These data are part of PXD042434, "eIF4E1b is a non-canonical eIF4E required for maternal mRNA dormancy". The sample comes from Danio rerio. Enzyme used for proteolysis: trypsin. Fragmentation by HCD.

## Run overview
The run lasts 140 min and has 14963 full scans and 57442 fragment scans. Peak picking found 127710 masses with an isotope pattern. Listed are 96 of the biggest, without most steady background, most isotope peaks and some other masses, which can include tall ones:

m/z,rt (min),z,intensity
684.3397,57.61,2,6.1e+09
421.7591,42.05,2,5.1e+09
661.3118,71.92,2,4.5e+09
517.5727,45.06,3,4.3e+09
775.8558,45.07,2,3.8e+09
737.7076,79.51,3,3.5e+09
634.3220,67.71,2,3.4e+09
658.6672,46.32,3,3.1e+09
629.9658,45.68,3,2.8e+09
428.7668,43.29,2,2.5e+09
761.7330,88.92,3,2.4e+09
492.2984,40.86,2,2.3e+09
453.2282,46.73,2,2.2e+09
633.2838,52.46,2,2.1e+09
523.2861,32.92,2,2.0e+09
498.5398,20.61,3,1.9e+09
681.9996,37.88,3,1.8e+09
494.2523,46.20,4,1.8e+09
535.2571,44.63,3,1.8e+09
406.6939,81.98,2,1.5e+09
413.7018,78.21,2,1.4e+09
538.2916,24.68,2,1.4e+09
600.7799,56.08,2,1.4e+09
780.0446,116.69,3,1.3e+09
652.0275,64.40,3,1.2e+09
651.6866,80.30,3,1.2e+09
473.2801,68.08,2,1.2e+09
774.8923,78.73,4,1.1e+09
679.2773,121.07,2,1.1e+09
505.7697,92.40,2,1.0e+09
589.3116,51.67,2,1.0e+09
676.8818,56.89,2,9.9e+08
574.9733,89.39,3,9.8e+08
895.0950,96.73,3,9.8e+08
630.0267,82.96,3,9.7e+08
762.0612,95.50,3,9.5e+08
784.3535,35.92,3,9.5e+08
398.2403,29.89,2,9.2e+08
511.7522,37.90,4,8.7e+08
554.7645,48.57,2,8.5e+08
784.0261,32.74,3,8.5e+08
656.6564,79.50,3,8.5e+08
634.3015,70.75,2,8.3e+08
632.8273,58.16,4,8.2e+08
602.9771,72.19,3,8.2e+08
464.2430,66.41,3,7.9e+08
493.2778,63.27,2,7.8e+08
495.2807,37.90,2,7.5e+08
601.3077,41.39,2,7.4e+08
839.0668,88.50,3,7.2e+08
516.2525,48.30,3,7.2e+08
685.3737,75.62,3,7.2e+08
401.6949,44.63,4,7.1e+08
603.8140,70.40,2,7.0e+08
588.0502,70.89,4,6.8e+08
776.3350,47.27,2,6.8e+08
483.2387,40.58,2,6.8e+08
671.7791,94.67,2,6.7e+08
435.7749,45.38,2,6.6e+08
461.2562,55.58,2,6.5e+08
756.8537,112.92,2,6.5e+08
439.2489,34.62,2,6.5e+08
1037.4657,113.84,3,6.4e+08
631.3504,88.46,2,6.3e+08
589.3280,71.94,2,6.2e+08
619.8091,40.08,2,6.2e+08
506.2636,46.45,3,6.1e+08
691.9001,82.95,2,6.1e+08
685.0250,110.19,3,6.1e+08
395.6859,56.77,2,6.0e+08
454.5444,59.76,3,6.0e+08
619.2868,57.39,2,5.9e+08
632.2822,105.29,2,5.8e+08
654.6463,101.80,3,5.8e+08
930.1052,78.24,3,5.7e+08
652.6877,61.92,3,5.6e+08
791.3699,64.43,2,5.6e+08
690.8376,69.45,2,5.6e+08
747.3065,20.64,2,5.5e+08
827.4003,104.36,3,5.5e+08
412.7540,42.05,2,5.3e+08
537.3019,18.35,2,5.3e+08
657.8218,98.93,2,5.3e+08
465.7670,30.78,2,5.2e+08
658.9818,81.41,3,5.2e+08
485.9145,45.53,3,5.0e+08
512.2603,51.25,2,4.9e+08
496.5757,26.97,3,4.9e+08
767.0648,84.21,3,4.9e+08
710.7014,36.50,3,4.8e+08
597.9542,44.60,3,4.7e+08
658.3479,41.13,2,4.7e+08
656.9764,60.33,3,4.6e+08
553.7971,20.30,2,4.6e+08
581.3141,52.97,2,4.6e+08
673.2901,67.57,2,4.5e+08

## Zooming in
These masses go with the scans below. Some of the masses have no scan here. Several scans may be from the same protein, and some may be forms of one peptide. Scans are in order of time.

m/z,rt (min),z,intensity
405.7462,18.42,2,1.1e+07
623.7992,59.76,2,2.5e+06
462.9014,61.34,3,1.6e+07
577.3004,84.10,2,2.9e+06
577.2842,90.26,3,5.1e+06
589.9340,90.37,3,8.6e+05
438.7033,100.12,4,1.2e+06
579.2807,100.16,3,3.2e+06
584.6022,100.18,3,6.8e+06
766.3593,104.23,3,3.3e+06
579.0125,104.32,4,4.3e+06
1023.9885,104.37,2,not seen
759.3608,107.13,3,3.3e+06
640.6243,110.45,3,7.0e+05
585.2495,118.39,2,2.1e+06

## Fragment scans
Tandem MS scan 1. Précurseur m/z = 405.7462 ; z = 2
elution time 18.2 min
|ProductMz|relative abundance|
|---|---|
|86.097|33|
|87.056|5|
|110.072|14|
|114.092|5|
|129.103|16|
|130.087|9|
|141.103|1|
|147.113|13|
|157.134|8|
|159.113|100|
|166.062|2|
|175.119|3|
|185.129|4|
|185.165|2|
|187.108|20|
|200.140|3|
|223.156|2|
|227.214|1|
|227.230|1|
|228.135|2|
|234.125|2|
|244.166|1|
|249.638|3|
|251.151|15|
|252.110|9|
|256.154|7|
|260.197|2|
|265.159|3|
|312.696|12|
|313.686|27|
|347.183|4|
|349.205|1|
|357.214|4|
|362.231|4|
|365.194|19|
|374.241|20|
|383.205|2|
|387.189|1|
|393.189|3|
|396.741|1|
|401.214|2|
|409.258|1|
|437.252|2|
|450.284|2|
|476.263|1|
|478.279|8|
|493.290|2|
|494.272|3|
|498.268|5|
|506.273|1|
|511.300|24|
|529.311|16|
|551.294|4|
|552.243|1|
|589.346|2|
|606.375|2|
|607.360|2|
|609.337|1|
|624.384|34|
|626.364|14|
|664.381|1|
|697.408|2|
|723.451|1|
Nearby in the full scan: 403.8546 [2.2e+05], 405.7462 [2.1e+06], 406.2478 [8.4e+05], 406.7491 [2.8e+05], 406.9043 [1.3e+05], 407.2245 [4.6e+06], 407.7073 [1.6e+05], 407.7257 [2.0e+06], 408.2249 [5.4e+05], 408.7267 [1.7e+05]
Fragment ions: 147.113 is y1+; 260.197 is y2+; 374.241 is y3+; 511.300 is y4+; 256.154 is y4++; 624.384 is y5+; 312.696 is y5++; 723.451 is y6+; 362.231 is y6++; 187.108 is b2+; 437.252 is b4+; 551.294 is b5+; 664.381 is b6+; 129.103 is y1-H2O+; 130.087 is y1-NH3+; 357.214 is y3-NH3+; 493.290 is y4-H2O+; 494.272 is y4-NH3+; 607.360 is y5-NH3+; 159.113 is a2+; 409.258 is a4+; 396.741 is p-H2O++; 200.140 is int. NL-CO; 223.156 is int. LH-CO; 228.135 is int. NL; 251.151 is int. LH; 252.110 is int. HN; 365.194 is int. LHN; 478.279 is int. LHNL; 86.097 is L/I immonium; 87.056 is N immonium; 110.072 is H immonium
Best hit: SVLHNLK - firm
Protein: Myosin-9 isoform X1 (myh9b, A0AC58J082)

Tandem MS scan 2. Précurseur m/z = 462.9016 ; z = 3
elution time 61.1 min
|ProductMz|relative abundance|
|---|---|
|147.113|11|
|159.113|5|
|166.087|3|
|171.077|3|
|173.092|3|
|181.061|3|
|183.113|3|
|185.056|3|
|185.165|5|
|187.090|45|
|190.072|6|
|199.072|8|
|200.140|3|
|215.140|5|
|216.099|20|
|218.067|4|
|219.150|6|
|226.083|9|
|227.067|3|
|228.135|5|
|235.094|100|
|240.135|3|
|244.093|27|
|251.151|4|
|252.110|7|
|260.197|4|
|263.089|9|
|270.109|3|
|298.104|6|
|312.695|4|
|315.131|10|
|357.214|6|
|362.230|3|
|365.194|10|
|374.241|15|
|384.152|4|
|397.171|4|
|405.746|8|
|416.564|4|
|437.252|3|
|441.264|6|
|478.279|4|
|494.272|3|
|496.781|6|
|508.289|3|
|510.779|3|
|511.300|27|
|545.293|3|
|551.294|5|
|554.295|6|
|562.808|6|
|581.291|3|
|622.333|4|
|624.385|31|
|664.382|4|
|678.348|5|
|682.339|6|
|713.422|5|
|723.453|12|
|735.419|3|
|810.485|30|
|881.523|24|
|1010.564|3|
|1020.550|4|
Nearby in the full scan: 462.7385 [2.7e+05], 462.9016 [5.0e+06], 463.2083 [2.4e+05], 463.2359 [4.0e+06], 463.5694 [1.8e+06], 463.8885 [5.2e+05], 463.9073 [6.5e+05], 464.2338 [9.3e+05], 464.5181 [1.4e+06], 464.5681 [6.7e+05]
Against scan 1, this peptide measures about 576.21 Da heavier. Shared peaks include that scan's y1+, y2+, y3+, y4+, y5+, y5++, y6+ and y6++.
Fragment ions: 147.113 is y1+; 260.197 is y2+; 374.241 is y3+; 511.300 is y4+; 624.385 is y5+; 312.695 is y5++; 723.453 is y6+; 362.230 is y6++; 810.485 is y7+; 405.746 is y7++; 881.523 is y8+; 441.264 is y8++; 1010.564 is y9+; 562.808 is y10++; 263.089 is b2+; 357.214 is y3-NH3+; 494.272 is y4-NH3+; 496.781 is y9-H2O++; 554.295 is y10-NH3++; 235.094 is a2+; 200.140 is int. LN-CO; 216.099 is int. NE-CO; 226.083 is int. NE-H2O; 228.135 is int. LN; 244.093 is int. NE; 251.151 is int. LH; 252.110 is int. HN; 315.131 is int. NEA; 365.194 is int. LHN; 437.252 is int. SVLH; 478.279 is int. LHNL
Best hit: C[+45.9877]LNEASVLHNLK - good
Protein: Myosin-9 isoform X1 (myh9b, A0AC58J082)

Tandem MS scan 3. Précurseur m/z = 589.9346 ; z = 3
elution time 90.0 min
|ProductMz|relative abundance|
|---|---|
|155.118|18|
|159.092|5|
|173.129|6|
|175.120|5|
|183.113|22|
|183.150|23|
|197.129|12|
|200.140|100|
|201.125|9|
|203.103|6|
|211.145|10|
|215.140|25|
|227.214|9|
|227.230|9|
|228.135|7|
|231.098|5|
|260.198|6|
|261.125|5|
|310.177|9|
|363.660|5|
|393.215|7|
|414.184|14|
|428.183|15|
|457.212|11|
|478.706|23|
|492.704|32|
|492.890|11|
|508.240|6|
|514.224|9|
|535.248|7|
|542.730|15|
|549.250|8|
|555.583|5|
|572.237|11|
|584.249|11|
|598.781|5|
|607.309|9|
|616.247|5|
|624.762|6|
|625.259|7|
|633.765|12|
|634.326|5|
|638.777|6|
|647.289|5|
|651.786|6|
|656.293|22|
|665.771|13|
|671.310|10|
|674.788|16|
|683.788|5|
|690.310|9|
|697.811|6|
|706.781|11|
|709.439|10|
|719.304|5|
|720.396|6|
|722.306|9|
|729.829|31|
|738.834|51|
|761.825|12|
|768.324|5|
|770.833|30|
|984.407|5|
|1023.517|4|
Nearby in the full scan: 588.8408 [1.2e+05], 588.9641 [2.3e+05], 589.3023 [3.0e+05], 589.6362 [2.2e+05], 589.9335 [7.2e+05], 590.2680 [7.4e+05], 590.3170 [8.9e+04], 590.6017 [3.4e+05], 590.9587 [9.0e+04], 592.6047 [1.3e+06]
Fragment ions: 310.177 is y2+; 457.212 is y3+; 572.237 is y4+; 671.310 is y5+; 665.771 is y10++; 722.306 is y11++; 770.833 is y12++; 514.224 is y12+++; 228.135 is b2+; 984.407 is b8+; 393.215 is y3-CH4SO+; 508.240 is y4-CH4SO+; 607.309 is y5-CH4SO+; 720.396 is y6-CH4SO+; 633.765 is y10-CH4SO++; 690.310 is y11-CH4SO++; 738.834 is y12-CH4SO++; 761.825 is y12-H2O++; 200.140 is a2+
Best hit: NLPIYSEEIVDM(ox)YK with a calcium ion in place of two protons (+37.947 Da) (unlocalised) - good
Protein: Myosin-9 isoform X1 (myh9b, A0AC58J082)

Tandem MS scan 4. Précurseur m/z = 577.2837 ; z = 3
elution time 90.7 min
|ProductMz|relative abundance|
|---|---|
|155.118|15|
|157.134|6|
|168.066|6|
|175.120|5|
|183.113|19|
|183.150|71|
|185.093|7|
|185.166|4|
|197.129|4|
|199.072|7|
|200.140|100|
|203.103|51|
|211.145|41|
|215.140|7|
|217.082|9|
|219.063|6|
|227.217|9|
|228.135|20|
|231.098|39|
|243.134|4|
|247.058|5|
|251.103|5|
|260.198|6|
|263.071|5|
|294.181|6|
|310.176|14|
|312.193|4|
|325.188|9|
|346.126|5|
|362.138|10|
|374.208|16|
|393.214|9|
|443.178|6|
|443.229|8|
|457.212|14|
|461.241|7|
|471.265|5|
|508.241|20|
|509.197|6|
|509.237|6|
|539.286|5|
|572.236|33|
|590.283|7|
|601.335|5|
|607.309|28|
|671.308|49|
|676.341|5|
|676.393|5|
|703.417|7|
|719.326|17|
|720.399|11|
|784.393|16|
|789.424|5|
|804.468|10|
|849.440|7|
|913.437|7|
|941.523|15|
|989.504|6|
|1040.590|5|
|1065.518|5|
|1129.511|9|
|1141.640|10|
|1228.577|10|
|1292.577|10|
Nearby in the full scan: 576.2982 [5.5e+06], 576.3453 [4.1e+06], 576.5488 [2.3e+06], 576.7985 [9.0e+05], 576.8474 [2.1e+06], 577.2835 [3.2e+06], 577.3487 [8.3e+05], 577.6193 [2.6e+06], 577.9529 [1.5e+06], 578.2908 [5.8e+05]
Relative to scan 3, this peptide measures about 37.95 Da lighter. Shared peaks include that scan's b2+, y2+, y3+, y4+ and y5+.
Fragment ions: 310.176 is y2+; 457.212 is y3+; 572.236 is y4+; 671.308 is y5+; 784.393 is y6+; 913.437 is y7+; 1129.511 is y9+; 1292.577 is y10+; 228.135 is b2+; 325.188 is b3+; 601.335 is b5+; 393.214 is y3-CH4SO+; 508.241 is y4-CH4SO+; 607.309 is y5-CH4SO+; 720.399 is y6-CH4SO+; 849.440 is y7-CH4SO+; 1065.518 is y9-CH4SO+; 1228.577 is y10-CH4SO+; 200.140 is a2+; 346.126 is int. SEE; 362.138 is int. VDM(ox); 374.208 is int. PIY; 461.241 is int. PIYS; 590.283 is int. PIYSE; 719.326 is int. PIYSEE
Best hit: NLPIYSEEIVDM(ox)YK - firm
Protein: Myosin-9 isoform X1 (myh9b, A0AC58J082)

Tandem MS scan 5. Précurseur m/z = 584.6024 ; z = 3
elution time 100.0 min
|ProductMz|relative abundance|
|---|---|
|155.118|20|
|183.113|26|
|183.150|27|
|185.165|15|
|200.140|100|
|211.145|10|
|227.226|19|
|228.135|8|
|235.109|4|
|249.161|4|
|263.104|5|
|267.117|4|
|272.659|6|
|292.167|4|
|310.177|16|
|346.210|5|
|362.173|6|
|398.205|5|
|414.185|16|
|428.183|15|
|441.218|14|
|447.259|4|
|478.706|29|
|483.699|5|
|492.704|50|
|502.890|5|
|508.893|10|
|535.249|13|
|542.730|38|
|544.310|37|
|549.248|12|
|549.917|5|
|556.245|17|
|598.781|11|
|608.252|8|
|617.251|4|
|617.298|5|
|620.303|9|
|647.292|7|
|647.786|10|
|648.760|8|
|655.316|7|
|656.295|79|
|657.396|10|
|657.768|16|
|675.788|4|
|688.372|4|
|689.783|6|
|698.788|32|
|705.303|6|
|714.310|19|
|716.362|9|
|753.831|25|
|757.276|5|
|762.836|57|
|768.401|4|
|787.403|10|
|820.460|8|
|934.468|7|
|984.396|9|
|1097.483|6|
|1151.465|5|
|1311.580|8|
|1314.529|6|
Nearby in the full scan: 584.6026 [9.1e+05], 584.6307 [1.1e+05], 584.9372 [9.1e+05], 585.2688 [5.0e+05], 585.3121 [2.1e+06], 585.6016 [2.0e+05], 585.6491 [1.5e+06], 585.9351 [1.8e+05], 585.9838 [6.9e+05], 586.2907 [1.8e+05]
Against scan 3, the neutral mass is about 16.00 Da lighter. Recurring here: scan 3's b2+, b8+ and y2+. Moved by the same mass, divided by the ion's charge: that scan's y3+ to 441.218, y4+ to 556.245, y5+ to 655.316, y10++ to 657.768, y11++ to 714.310.
Fragment ions: 310.177 is y2+; 441.218 is y3+; 556.245 is y4+; 655.316 is y5+; 768.401 is y6+; 1151.465 is y9+; 1314.529 is y10+; 657.768 is y10++; 714.310 is y11++; 762.836 is y12++; 508.893 is y12+++; 228.135 is b2+; 688.372 is b6+; 984.396 is b8+; 1097.483 is b9+; 1311.580 is b11+; 292.167 is y2-H2O+; 648.760 is y10-H2O++; 705.303 is y11-H2O++; 753.831 is y12-H2O++; 200.140 is a2+; 757.276 is int. PIYSE(ca)E
Best hit: NLPIYSEEIVDMYK with a calcium ion in place of two protons (+37.947 Da); the site is not settled - good
Protein: Myosin-9 isoform X1 (myh9b, A0AC58J082)

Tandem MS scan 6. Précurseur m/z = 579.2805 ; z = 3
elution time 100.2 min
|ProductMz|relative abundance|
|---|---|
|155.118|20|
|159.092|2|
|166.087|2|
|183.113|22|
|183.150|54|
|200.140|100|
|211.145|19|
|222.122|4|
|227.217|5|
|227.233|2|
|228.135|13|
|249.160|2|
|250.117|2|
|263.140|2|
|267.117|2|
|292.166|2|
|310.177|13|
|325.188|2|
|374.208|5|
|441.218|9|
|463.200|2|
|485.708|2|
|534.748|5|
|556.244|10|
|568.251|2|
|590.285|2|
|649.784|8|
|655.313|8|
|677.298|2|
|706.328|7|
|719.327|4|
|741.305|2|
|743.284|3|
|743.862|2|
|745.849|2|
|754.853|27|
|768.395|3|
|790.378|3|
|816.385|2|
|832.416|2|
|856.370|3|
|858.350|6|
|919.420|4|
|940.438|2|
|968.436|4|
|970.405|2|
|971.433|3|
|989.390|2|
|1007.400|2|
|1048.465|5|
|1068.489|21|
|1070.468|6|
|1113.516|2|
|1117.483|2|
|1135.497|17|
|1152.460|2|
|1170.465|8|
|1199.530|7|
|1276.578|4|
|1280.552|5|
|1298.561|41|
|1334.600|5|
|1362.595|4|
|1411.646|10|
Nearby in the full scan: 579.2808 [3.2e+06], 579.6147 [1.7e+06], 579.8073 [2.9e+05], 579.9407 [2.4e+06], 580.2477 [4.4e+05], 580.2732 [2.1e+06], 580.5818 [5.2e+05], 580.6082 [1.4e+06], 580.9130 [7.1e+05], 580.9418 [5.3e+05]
Relative to scan 4, this peptide measures about 5.99 Da heavier. Shared peaks include scan 4's b2+, b3+ and y2+. Moved by the same mass: that scan's y9+ to 1135.497, y10+ to 1298.561.
Fragment ions: 310.177 is y2+; 441.218 is y3+; 556.244 is y4+; 655.313 is y5+; 768.395 is y6+; 1048.465 is y8+; 1135.497 is y9+; 568.251 is y9++; 1298.561 is y10+; 649.784 is y10++; 1411.646 is y11+; 706.328 is y11++; 754.853 is y12++; 228.135 is b2+; 325.188 is b3+; 968.436 is b8+; 292.166 is y2-H2O+; 1117.483 is y9-H2O+; 1280.552 is y10-H2O+; 745.849 is y12-H2O++; 200.140 is a2+; 940.438 is a8+; 183.150 is int. LP-CO; 211.145 is int. LP; 374.208 is int. PIY; 741.305 is int. PIYSE(na)E
Best hit: NLPIYSEEIVDMYK + a sodium ion in place of a proton (+21.982 Da) (site open) - good
Protein: Myosin-9 isoform X1 (myh9b, A0AC58J082)

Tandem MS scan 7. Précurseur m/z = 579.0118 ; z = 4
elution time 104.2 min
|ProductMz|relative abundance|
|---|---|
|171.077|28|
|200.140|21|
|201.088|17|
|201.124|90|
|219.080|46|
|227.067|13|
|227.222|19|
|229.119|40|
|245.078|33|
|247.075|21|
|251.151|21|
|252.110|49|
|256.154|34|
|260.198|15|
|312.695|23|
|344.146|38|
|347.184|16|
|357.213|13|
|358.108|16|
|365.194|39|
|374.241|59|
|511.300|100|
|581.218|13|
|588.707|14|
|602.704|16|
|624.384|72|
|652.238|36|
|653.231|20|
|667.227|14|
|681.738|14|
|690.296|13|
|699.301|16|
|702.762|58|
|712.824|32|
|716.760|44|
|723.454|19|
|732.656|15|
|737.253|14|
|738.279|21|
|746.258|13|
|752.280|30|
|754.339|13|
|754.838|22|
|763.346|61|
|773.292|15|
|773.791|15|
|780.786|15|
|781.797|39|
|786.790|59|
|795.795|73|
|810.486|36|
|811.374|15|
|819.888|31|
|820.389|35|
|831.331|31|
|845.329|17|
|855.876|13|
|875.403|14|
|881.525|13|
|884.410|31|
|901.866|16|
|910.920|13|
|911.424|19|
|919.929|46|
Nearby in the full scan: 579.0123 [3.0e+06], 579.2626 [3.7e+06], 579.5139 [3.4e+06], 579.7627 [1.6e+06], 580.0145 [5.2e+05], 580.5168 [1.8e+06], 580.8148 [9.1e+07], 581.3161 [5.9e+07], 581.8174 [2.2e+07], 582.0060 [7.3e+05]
Fragment ions: 260.198 is y2+; 374.241 is y3+; 511.300 is y4+; 256.154 is y4++; 624.384 is y5+; 312.695 is y5++; 723.454 is y6+; 810.486 is y7+; 881.525 is y8+; 712.824 is y12++; 763.346 is y13++; 819.888 is y14++; 884.410 is y15++; 919.929 is y16++; 229.119 is b2+; 344.146 is b3+; 357.213 is y3-NH3+; 754.339 is y13-H2O++; 754.838 is y13-NH3++; 811.374 is y14-NH3++; 875.403 is y15-H2O++; 910.920 is y16-H2O++; 201.124 is a2+; 201.088 is int. AE; 219.080 is int. DM-CO; 227.067 is int. ED-H2O; 245.078 is int. ED; 247.075 is int. DM; 251.151 is int. LH; 252.110 is int. HN; 365.194 is int. LHN; 820.389 is y14++ M+1; 911.424 is y16-H2O++ M+1
Best hit: VEDMAELTC(mmts)LNEASVLHNLK plus a calcium ion in place of two protons (+37.947 Da), site not determined - tentative
Protein: Myosin-9 isoform X1 (myh9b, A0AC58J082), if the peptide is right

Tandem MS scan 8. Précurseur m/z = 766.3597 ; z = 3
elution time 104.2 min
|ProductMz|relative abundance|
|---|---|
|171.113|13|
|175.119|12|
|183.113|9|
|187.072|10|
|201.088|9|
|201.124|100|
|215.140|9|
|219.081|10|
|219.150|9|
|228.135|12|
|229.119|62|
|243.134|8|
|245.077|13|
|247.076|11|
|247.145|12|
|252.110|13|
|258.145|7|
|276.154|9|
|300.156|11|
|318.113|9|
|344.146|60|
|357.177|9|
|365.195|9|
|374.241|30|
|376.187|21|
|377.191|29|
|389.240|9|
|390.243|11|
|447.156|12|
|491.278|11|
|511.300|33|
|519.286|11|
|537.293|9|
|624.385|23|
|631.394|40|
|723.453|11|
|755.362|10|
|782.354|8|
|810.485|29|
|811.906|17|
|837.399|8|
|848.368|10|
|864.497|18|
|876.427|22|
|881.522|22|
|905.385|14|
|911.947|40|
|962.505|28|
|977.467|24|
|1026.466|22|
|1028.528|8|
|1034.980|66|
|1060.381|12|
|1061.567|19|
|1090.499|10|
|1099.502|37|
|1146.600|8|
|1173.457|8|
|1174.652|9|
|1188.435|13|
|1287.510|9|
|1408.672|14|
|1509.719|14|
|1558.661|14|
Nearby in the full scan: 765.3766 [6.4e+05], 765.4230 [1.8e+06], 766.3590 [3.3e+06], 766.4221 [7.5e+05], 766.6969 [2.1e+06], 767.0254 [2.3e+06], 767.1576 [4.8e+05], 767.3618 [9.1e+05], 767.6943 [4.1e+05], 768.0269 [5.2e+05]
Fragment ions: 374.241 is y3+; 511.300 is y4+; 624.385 is y5+; 723.453 is y6+; 810.485 is y7+; 881.522 is y8+; 1146.600 is y10+; 1408.672 is y12+; 1509.719 is y13+; 755.362 is y13++; 811.906 is y14++; 876.427 is y15++; 911.947 is y16++; 977.467 is y17++; 1034.980 is y18++; 1099.502 is y19++; 229.119 is b2+; 344.146 is b3+; 864.497 is y8-NH3+; 1026.466 is y18-NH3++; 1090.499 is y19-H2O++; 201.124 is a2+; 201.088 is int. AE; 215.140 is int. LT; 219.081 is int. DM-CO; 228.135 is int. LN; 243.134 is int. EL; 245.077 is int. ED; 247.076 is int. DM; 252.110 is int. HN; 258.145 is int. ASV; 318.113 is int. DMA; 365.195 is int. LHN; 447.156 is int. EDMA
Best hit: VEDMAELTC(mmts)LNEASVLHNLK plus a sodium ion in place of a proton (+21.982 Da), site not determined - tentative
Protein: Myosin-9 isoform X1 (myh9b, A0AC58J082), if the peptide is right

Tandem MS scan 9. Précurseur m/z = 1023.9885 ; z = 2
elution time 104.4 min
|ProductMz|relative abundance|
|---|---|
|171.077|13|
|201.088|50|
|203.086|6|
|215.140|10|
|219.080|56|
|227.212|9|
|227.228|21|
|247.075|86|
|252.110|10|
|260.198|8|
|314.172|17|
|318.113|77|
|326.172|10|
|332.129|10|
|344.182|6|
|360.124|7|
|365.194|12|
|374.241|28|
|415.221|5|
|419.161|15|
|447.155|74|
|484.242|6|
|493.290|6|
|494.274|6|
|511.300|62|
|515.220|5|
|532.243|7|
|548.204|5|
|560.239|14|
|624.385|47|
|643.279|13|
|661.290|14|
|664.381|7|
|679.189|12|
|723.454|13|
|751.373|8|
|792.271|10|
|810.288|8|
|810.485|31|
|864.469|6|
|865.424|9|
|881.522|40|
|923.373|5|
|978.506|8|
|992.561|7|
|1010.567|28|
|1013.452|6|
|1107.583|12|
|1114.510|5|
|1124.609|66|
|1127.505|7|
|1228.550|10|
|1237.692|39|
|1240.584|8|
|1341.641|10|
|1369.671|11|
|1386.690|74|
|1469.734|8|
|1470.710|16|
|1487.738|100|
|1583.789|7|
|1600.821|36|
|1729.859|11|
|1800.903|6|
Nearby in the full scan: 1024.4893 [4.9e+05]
Compared with scan 2, the neutral mass is about 660.28 Da heavier. The peaks in common include that scan's y2+, y3+, y4+, y5+, y6+, y7+, y8+ and y9+. Shifted by that mass: scan 2's b2+ to 923.373 (b8+ here).
Fragment ions: 260.198 is y2+; 374.241 is y3+; 511.300 is y4+; 624.385 is y5+; 723.454 is y6+; 810.485 is y7+; 881.522 is y8+; 1010.567 is y9+; 1124.609 is y10+; 1237.692 is y11+; 1386.690 is y12+; 1487.738 is y13+; 1600.821 is y14+; 1729.859 is y15+; 1800.903 is y16+; 247.075 is b2+; 318.113 is b3+; 447.155 is b4+; 560.239 is b5+; 661.290 is b6+; 810.288 is b7+; 923.373 is b8+; 493.290 is y4-H2O+; 494.274 is y4-NH3+; 992.561 is y9-H2O+; 1107.583 is y10-NH3+; 1369.671 is y12-NH3+; 1469.734 is y13-H2O+; 1470.710 is y13-NH3+; 1583.789 is y14-NH3+; 643.279 is b6-H2O+; 792.271 is b7-H2O+; 219.080 is a2+; 419.161 is a4+; 532.243 is a5+; 201.088 is int. AE; 203.086 is int. MA; 215.140 is int. LT; 252.110 is int. HN; 314.172 is int. AEL; 326.172 is int. ELT-H2O; 332.129 is int. MAE; 344.182 is int. ELT; 365.194 is int. LHN; 415.221 is int. AELT
Best hit: DMAELTC[+45.9877]LNEASVLHNLK - good
Protein: Myosin-9 isoform X1 (myh9b, A0AC58J082)

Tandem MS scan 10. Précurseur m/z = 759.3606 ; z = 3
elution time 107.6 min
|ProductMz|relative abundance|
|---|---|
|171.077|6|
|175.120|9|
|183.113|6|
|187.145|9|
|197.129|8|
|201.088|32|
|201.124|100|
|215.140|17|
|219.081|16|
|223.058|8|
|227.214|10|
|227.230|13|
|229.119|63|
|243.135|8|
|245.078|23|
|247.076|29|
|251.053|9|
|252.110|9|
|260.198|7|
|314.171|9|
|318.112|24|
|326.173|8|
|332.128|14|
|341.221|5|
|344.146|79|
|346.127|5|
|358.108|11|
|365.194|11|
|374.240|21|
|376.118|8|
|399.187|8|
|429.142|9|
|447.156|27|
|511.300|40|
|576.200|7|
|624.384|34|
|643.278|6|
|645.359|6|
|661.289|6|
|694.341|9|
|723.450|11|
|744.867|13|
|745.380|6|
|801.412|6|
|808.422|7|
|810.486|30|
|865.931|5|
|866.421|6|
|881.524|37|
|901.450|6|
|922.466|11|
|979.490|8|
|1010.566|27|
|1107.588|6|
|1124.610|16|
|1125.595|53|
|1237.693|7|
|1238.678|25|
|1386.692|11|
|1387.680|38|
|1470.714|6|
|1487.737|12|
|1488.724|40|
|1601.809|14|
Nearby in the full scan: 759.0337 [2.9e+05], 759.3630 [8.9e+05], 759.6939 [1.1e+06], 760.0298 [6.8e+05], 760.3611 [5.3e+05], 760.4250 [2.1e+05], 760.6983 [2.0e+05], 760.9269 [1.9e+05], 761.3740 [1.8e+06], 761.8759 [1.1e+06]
Compared with scan 9, the neutral mass is about 229.10 Da heavier. Shared peaks include scan 9's y2+, y3+, y4+, y5+, y6+, y7+, y8+ and y9+.
Fragment ions: 260.198 is y2+; 374.240 is y3+; 511.300 is y4+; 624.384 is y5+; 723.450 is y6+; 810.486 is y7+; 881.524 is y8+; 1010.566 is y9+; 1125.595 is y10+; 1238.678 is y11+; 1387.680 is y12+; 694.341 is y12++; 1488.724 is y13+; 744.867 is y13++; 1601.809 is y14+; 801.412 is y14++; 865.931 is y15++; 901.450 is y16++; 229.119 is b2+; 344.146 is b3+; 1107.588 is y10-H2O+; 1470.714 is y13-H2O+; 201.124 is a2+; 187.145 is int. LT-CO; 197.129 is int. LT-H2O; 201.088 is int. AE; 215.140 is int. LT; 219.081 is int. DM-CO; 223.058 is int. TC[+45.9877]-CO; 243.135 is int. EL; 245.078 is int. ED; 247.076 is int. DM; 251.053 is int. TC[+45.9877]; 252.110 is int. HN; 314.171 is int. AEL; 318.112 is int. DMA; 332.128 is int. MAE; 358.108 is int. EDM-H2O; 365.194 is int. LHN; 376.118 is int. EDM; 447.156 is int. EDMA
Best hit: VEDMAELTC[+45.9877]LN[+0.9840]EASVLHNLK - good
Protein: Myosin-9 isoform X1 (myh9b, A0AC58J082)

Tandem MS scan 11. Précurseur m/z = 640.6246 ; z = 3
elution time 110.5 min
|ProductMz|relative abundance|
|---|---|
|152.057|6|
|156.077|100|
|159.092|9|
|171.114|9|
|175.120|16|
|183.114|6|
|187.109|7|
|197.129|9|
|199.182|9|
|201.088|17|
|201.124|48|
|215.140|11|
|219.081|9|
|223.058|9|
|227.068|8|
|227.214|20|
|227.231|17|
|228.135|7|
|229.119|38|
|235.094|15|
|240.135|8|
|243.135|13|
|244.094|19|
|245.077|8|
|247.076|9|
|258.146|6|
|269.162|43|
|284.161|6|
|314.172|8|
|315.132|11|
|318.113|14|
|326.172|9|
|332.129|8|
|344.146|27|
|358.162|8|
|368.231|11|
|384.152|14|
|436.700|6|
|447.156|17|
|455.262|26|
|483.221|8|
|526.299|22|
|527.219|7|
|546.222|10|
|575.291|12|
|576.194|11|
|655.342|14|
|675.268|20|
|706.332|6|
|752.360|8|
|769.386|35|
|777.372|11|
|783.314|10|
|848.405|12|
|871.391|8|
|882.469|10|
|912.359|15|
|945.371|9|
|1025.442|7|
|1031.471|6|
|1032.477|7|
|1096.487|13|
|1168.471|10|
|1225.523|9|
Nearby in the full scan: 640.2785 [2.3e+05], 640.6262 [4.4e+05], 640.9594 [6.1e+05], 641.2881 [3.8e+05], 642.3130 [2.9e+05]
Against scan 10, this peptide measures about 356.21 Da lighter. Shared peaks include that scan's b2+ and b3+. Moved by the same mass: scan 10's y10+ to 769.386 (y7+ here), y11+ to 882.469 (y8+ here), y12+ to 1031.471 (y9+ here).
Fragment ions: 156.077 is y1+; 269.162 is y2+; 368.231 is y3+; 455.262 is y4+; 228.135 is y4++; 526.299 is y5+; 655.342 is y6+; 769.386 is y7+; 882.469 is y8+; 1031.471 is y9+; 229.119 is b2+; 344.146 is b3+; 546.222 is b5+; 675.268 is b6+; 752.360 is y7-NH3+; 871.391 is b8-H2O+; 201.124 is a2+; 187.109 is int. SV; 197.129 is int. LT-H2O; 201.088 is int. AE; 215.140 is int. LT; 219.081 is int. DM-CO; 227.068 is int. ED-H2O; 240.135 is int. ASV-H2O; 243.135 is int. EL; 244.094 is int. NE; 245.077 is int. ED; 247.076 is int. DM; 258.146 is int. ASV; 314.172 is int. AEL; 315.132 is int. NEA; 318.113 is int. DMA; 332.129 is int. MAE; 447.156 is int. EDMA; 1032.477 is y9+ M+1
Best hit: VEDMAELTC[+45.9877]LNEASVLH - good
Protein: Myosin-9 isoform X1 (myh9b, A0AC58J082)

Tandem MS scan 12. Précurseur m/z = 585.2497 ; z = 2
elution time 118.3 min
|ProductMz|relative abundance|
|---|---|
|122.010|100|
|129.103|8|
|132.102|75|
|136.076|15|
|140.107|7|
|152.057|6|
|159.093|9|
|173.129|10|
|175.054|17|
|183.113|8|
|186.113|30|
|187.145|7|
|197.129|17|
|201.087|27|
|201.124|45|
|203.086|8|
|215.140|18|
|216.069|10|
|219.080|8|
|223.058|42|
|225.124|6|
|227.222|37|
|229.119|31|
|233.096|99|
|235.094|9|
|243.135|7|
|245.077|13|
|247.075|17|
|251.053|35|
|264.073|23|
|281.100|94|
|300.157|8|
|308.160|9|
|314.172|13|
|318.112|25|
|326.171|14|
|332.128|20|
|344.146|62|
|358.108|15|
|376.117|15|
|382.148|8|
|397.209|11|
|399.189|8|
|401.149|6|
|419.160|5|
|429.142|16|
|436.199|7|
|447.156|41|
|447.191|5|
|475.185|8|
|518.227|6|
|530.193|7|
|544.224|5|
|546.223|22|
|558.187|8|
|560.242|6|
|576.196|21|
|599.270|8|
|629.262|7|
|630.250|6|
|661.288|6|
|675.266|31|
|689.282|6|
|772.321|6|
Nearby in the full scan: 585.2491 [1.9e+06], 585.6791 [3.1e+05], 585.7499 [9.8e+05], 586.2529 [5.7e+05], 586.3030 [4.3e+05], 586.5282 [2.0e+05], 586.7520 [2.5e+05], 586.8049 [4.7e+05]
Relative to scan 11, this peptide measures about 750.37 Da lighter. Recurring here: that scan's b2+, b3+, b5+ and b6+. Moved by the same mass: that scan's y8+ to 132.102 (y1+ here), y9+ to 281.100 (y2+ here).
Fragment ions: 132.102 is y1+; 281.100 is y2+; 382.148 is y3+; 229.119 is b2+; 344.146 is b3+; 475.185 is b4+; 546.223 is b5+; 675.266 is b6+; 201.124 is a2+; 447.191 is a4+; 518.227 is a5+; 314.172 is int. AEL; 318.112 is int. DMA; 332.128 is int. MAE; 358.108 is int. EDM-H2O; 376.117 is int. EDM; 447.156 is int. EDMA
Best hit: VEDMAELTC[+45.9877]L - good
Protein: Myosin-9 isoform X1 (myh9b, A0AC58J082)

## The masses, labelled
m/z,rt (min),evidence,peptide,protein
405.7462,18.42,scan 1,SVLHNLK,myh9b
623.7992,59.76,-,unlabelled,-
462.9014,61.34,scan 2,C[+45.9877]LNEASVLHNLK,myh9b
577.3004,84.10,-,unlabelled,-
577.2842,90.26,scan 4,NLPIYSEEIVDM(ox)YK,myh9b
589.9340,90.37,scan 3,"NLPIYSEEIVDM(ox)YK and a calcium ion in place of two protons (+37.947 Da), position not fixed by the fragments",myh9b
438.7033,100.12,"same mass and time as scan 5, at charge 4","NLPIYSEEIVDMYK, carrying a calcium ion in place of two protons (+37.947 Da) at an undetermined site",myh9b
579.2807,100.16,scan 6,"NLPIYSEEIVDMYK, carrying a sodium ion in place of a proton (+21.982 Da) at an undetermined site",myh9b
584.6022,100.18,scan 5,NLPIYSEEIVDMYK with a calcium ion in place of two protons (+37.947 Da) (unlocalised),myh9b
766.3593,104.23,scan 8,VEDMAELTC(mmts)LNEASVLHNLK with a sodium ion in place of a proton (+21.982 Da); the site is not settled (only a guess),"myh9b, if the peptide is right"
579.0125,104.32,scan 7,VEDMAELTC(mmts)LNEASVLHNLK with a calcium ion in place of two protons (+37.947 Da); the site is not settled (only a guess),"myh9b, if the peptide is right"
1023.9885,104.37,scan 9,DMAELTC[+45.9877]LNEASVLHNLK,myh9b
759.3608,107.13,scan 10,VEDMAELTC[+45.9877]LN[+0.9840]EASVLHNLK,myh9b
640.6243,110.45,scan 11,VEDMAELTC[+45.9877]LNEASVLH,myh9b
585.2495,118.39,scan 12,VEDMAELTC[+45.9877]L,myh9b

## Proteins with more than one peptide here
- Scans 1, 2, 3, 4, 5, 6, 9, 10, 11 and 12: 7 peptides of Myosin-9 isoform X1 (myh9b, A0AC58J082). These scans cover residues 81-100 and 124-137 of its 1960 residues. Scans 7 and 8 may belong here too.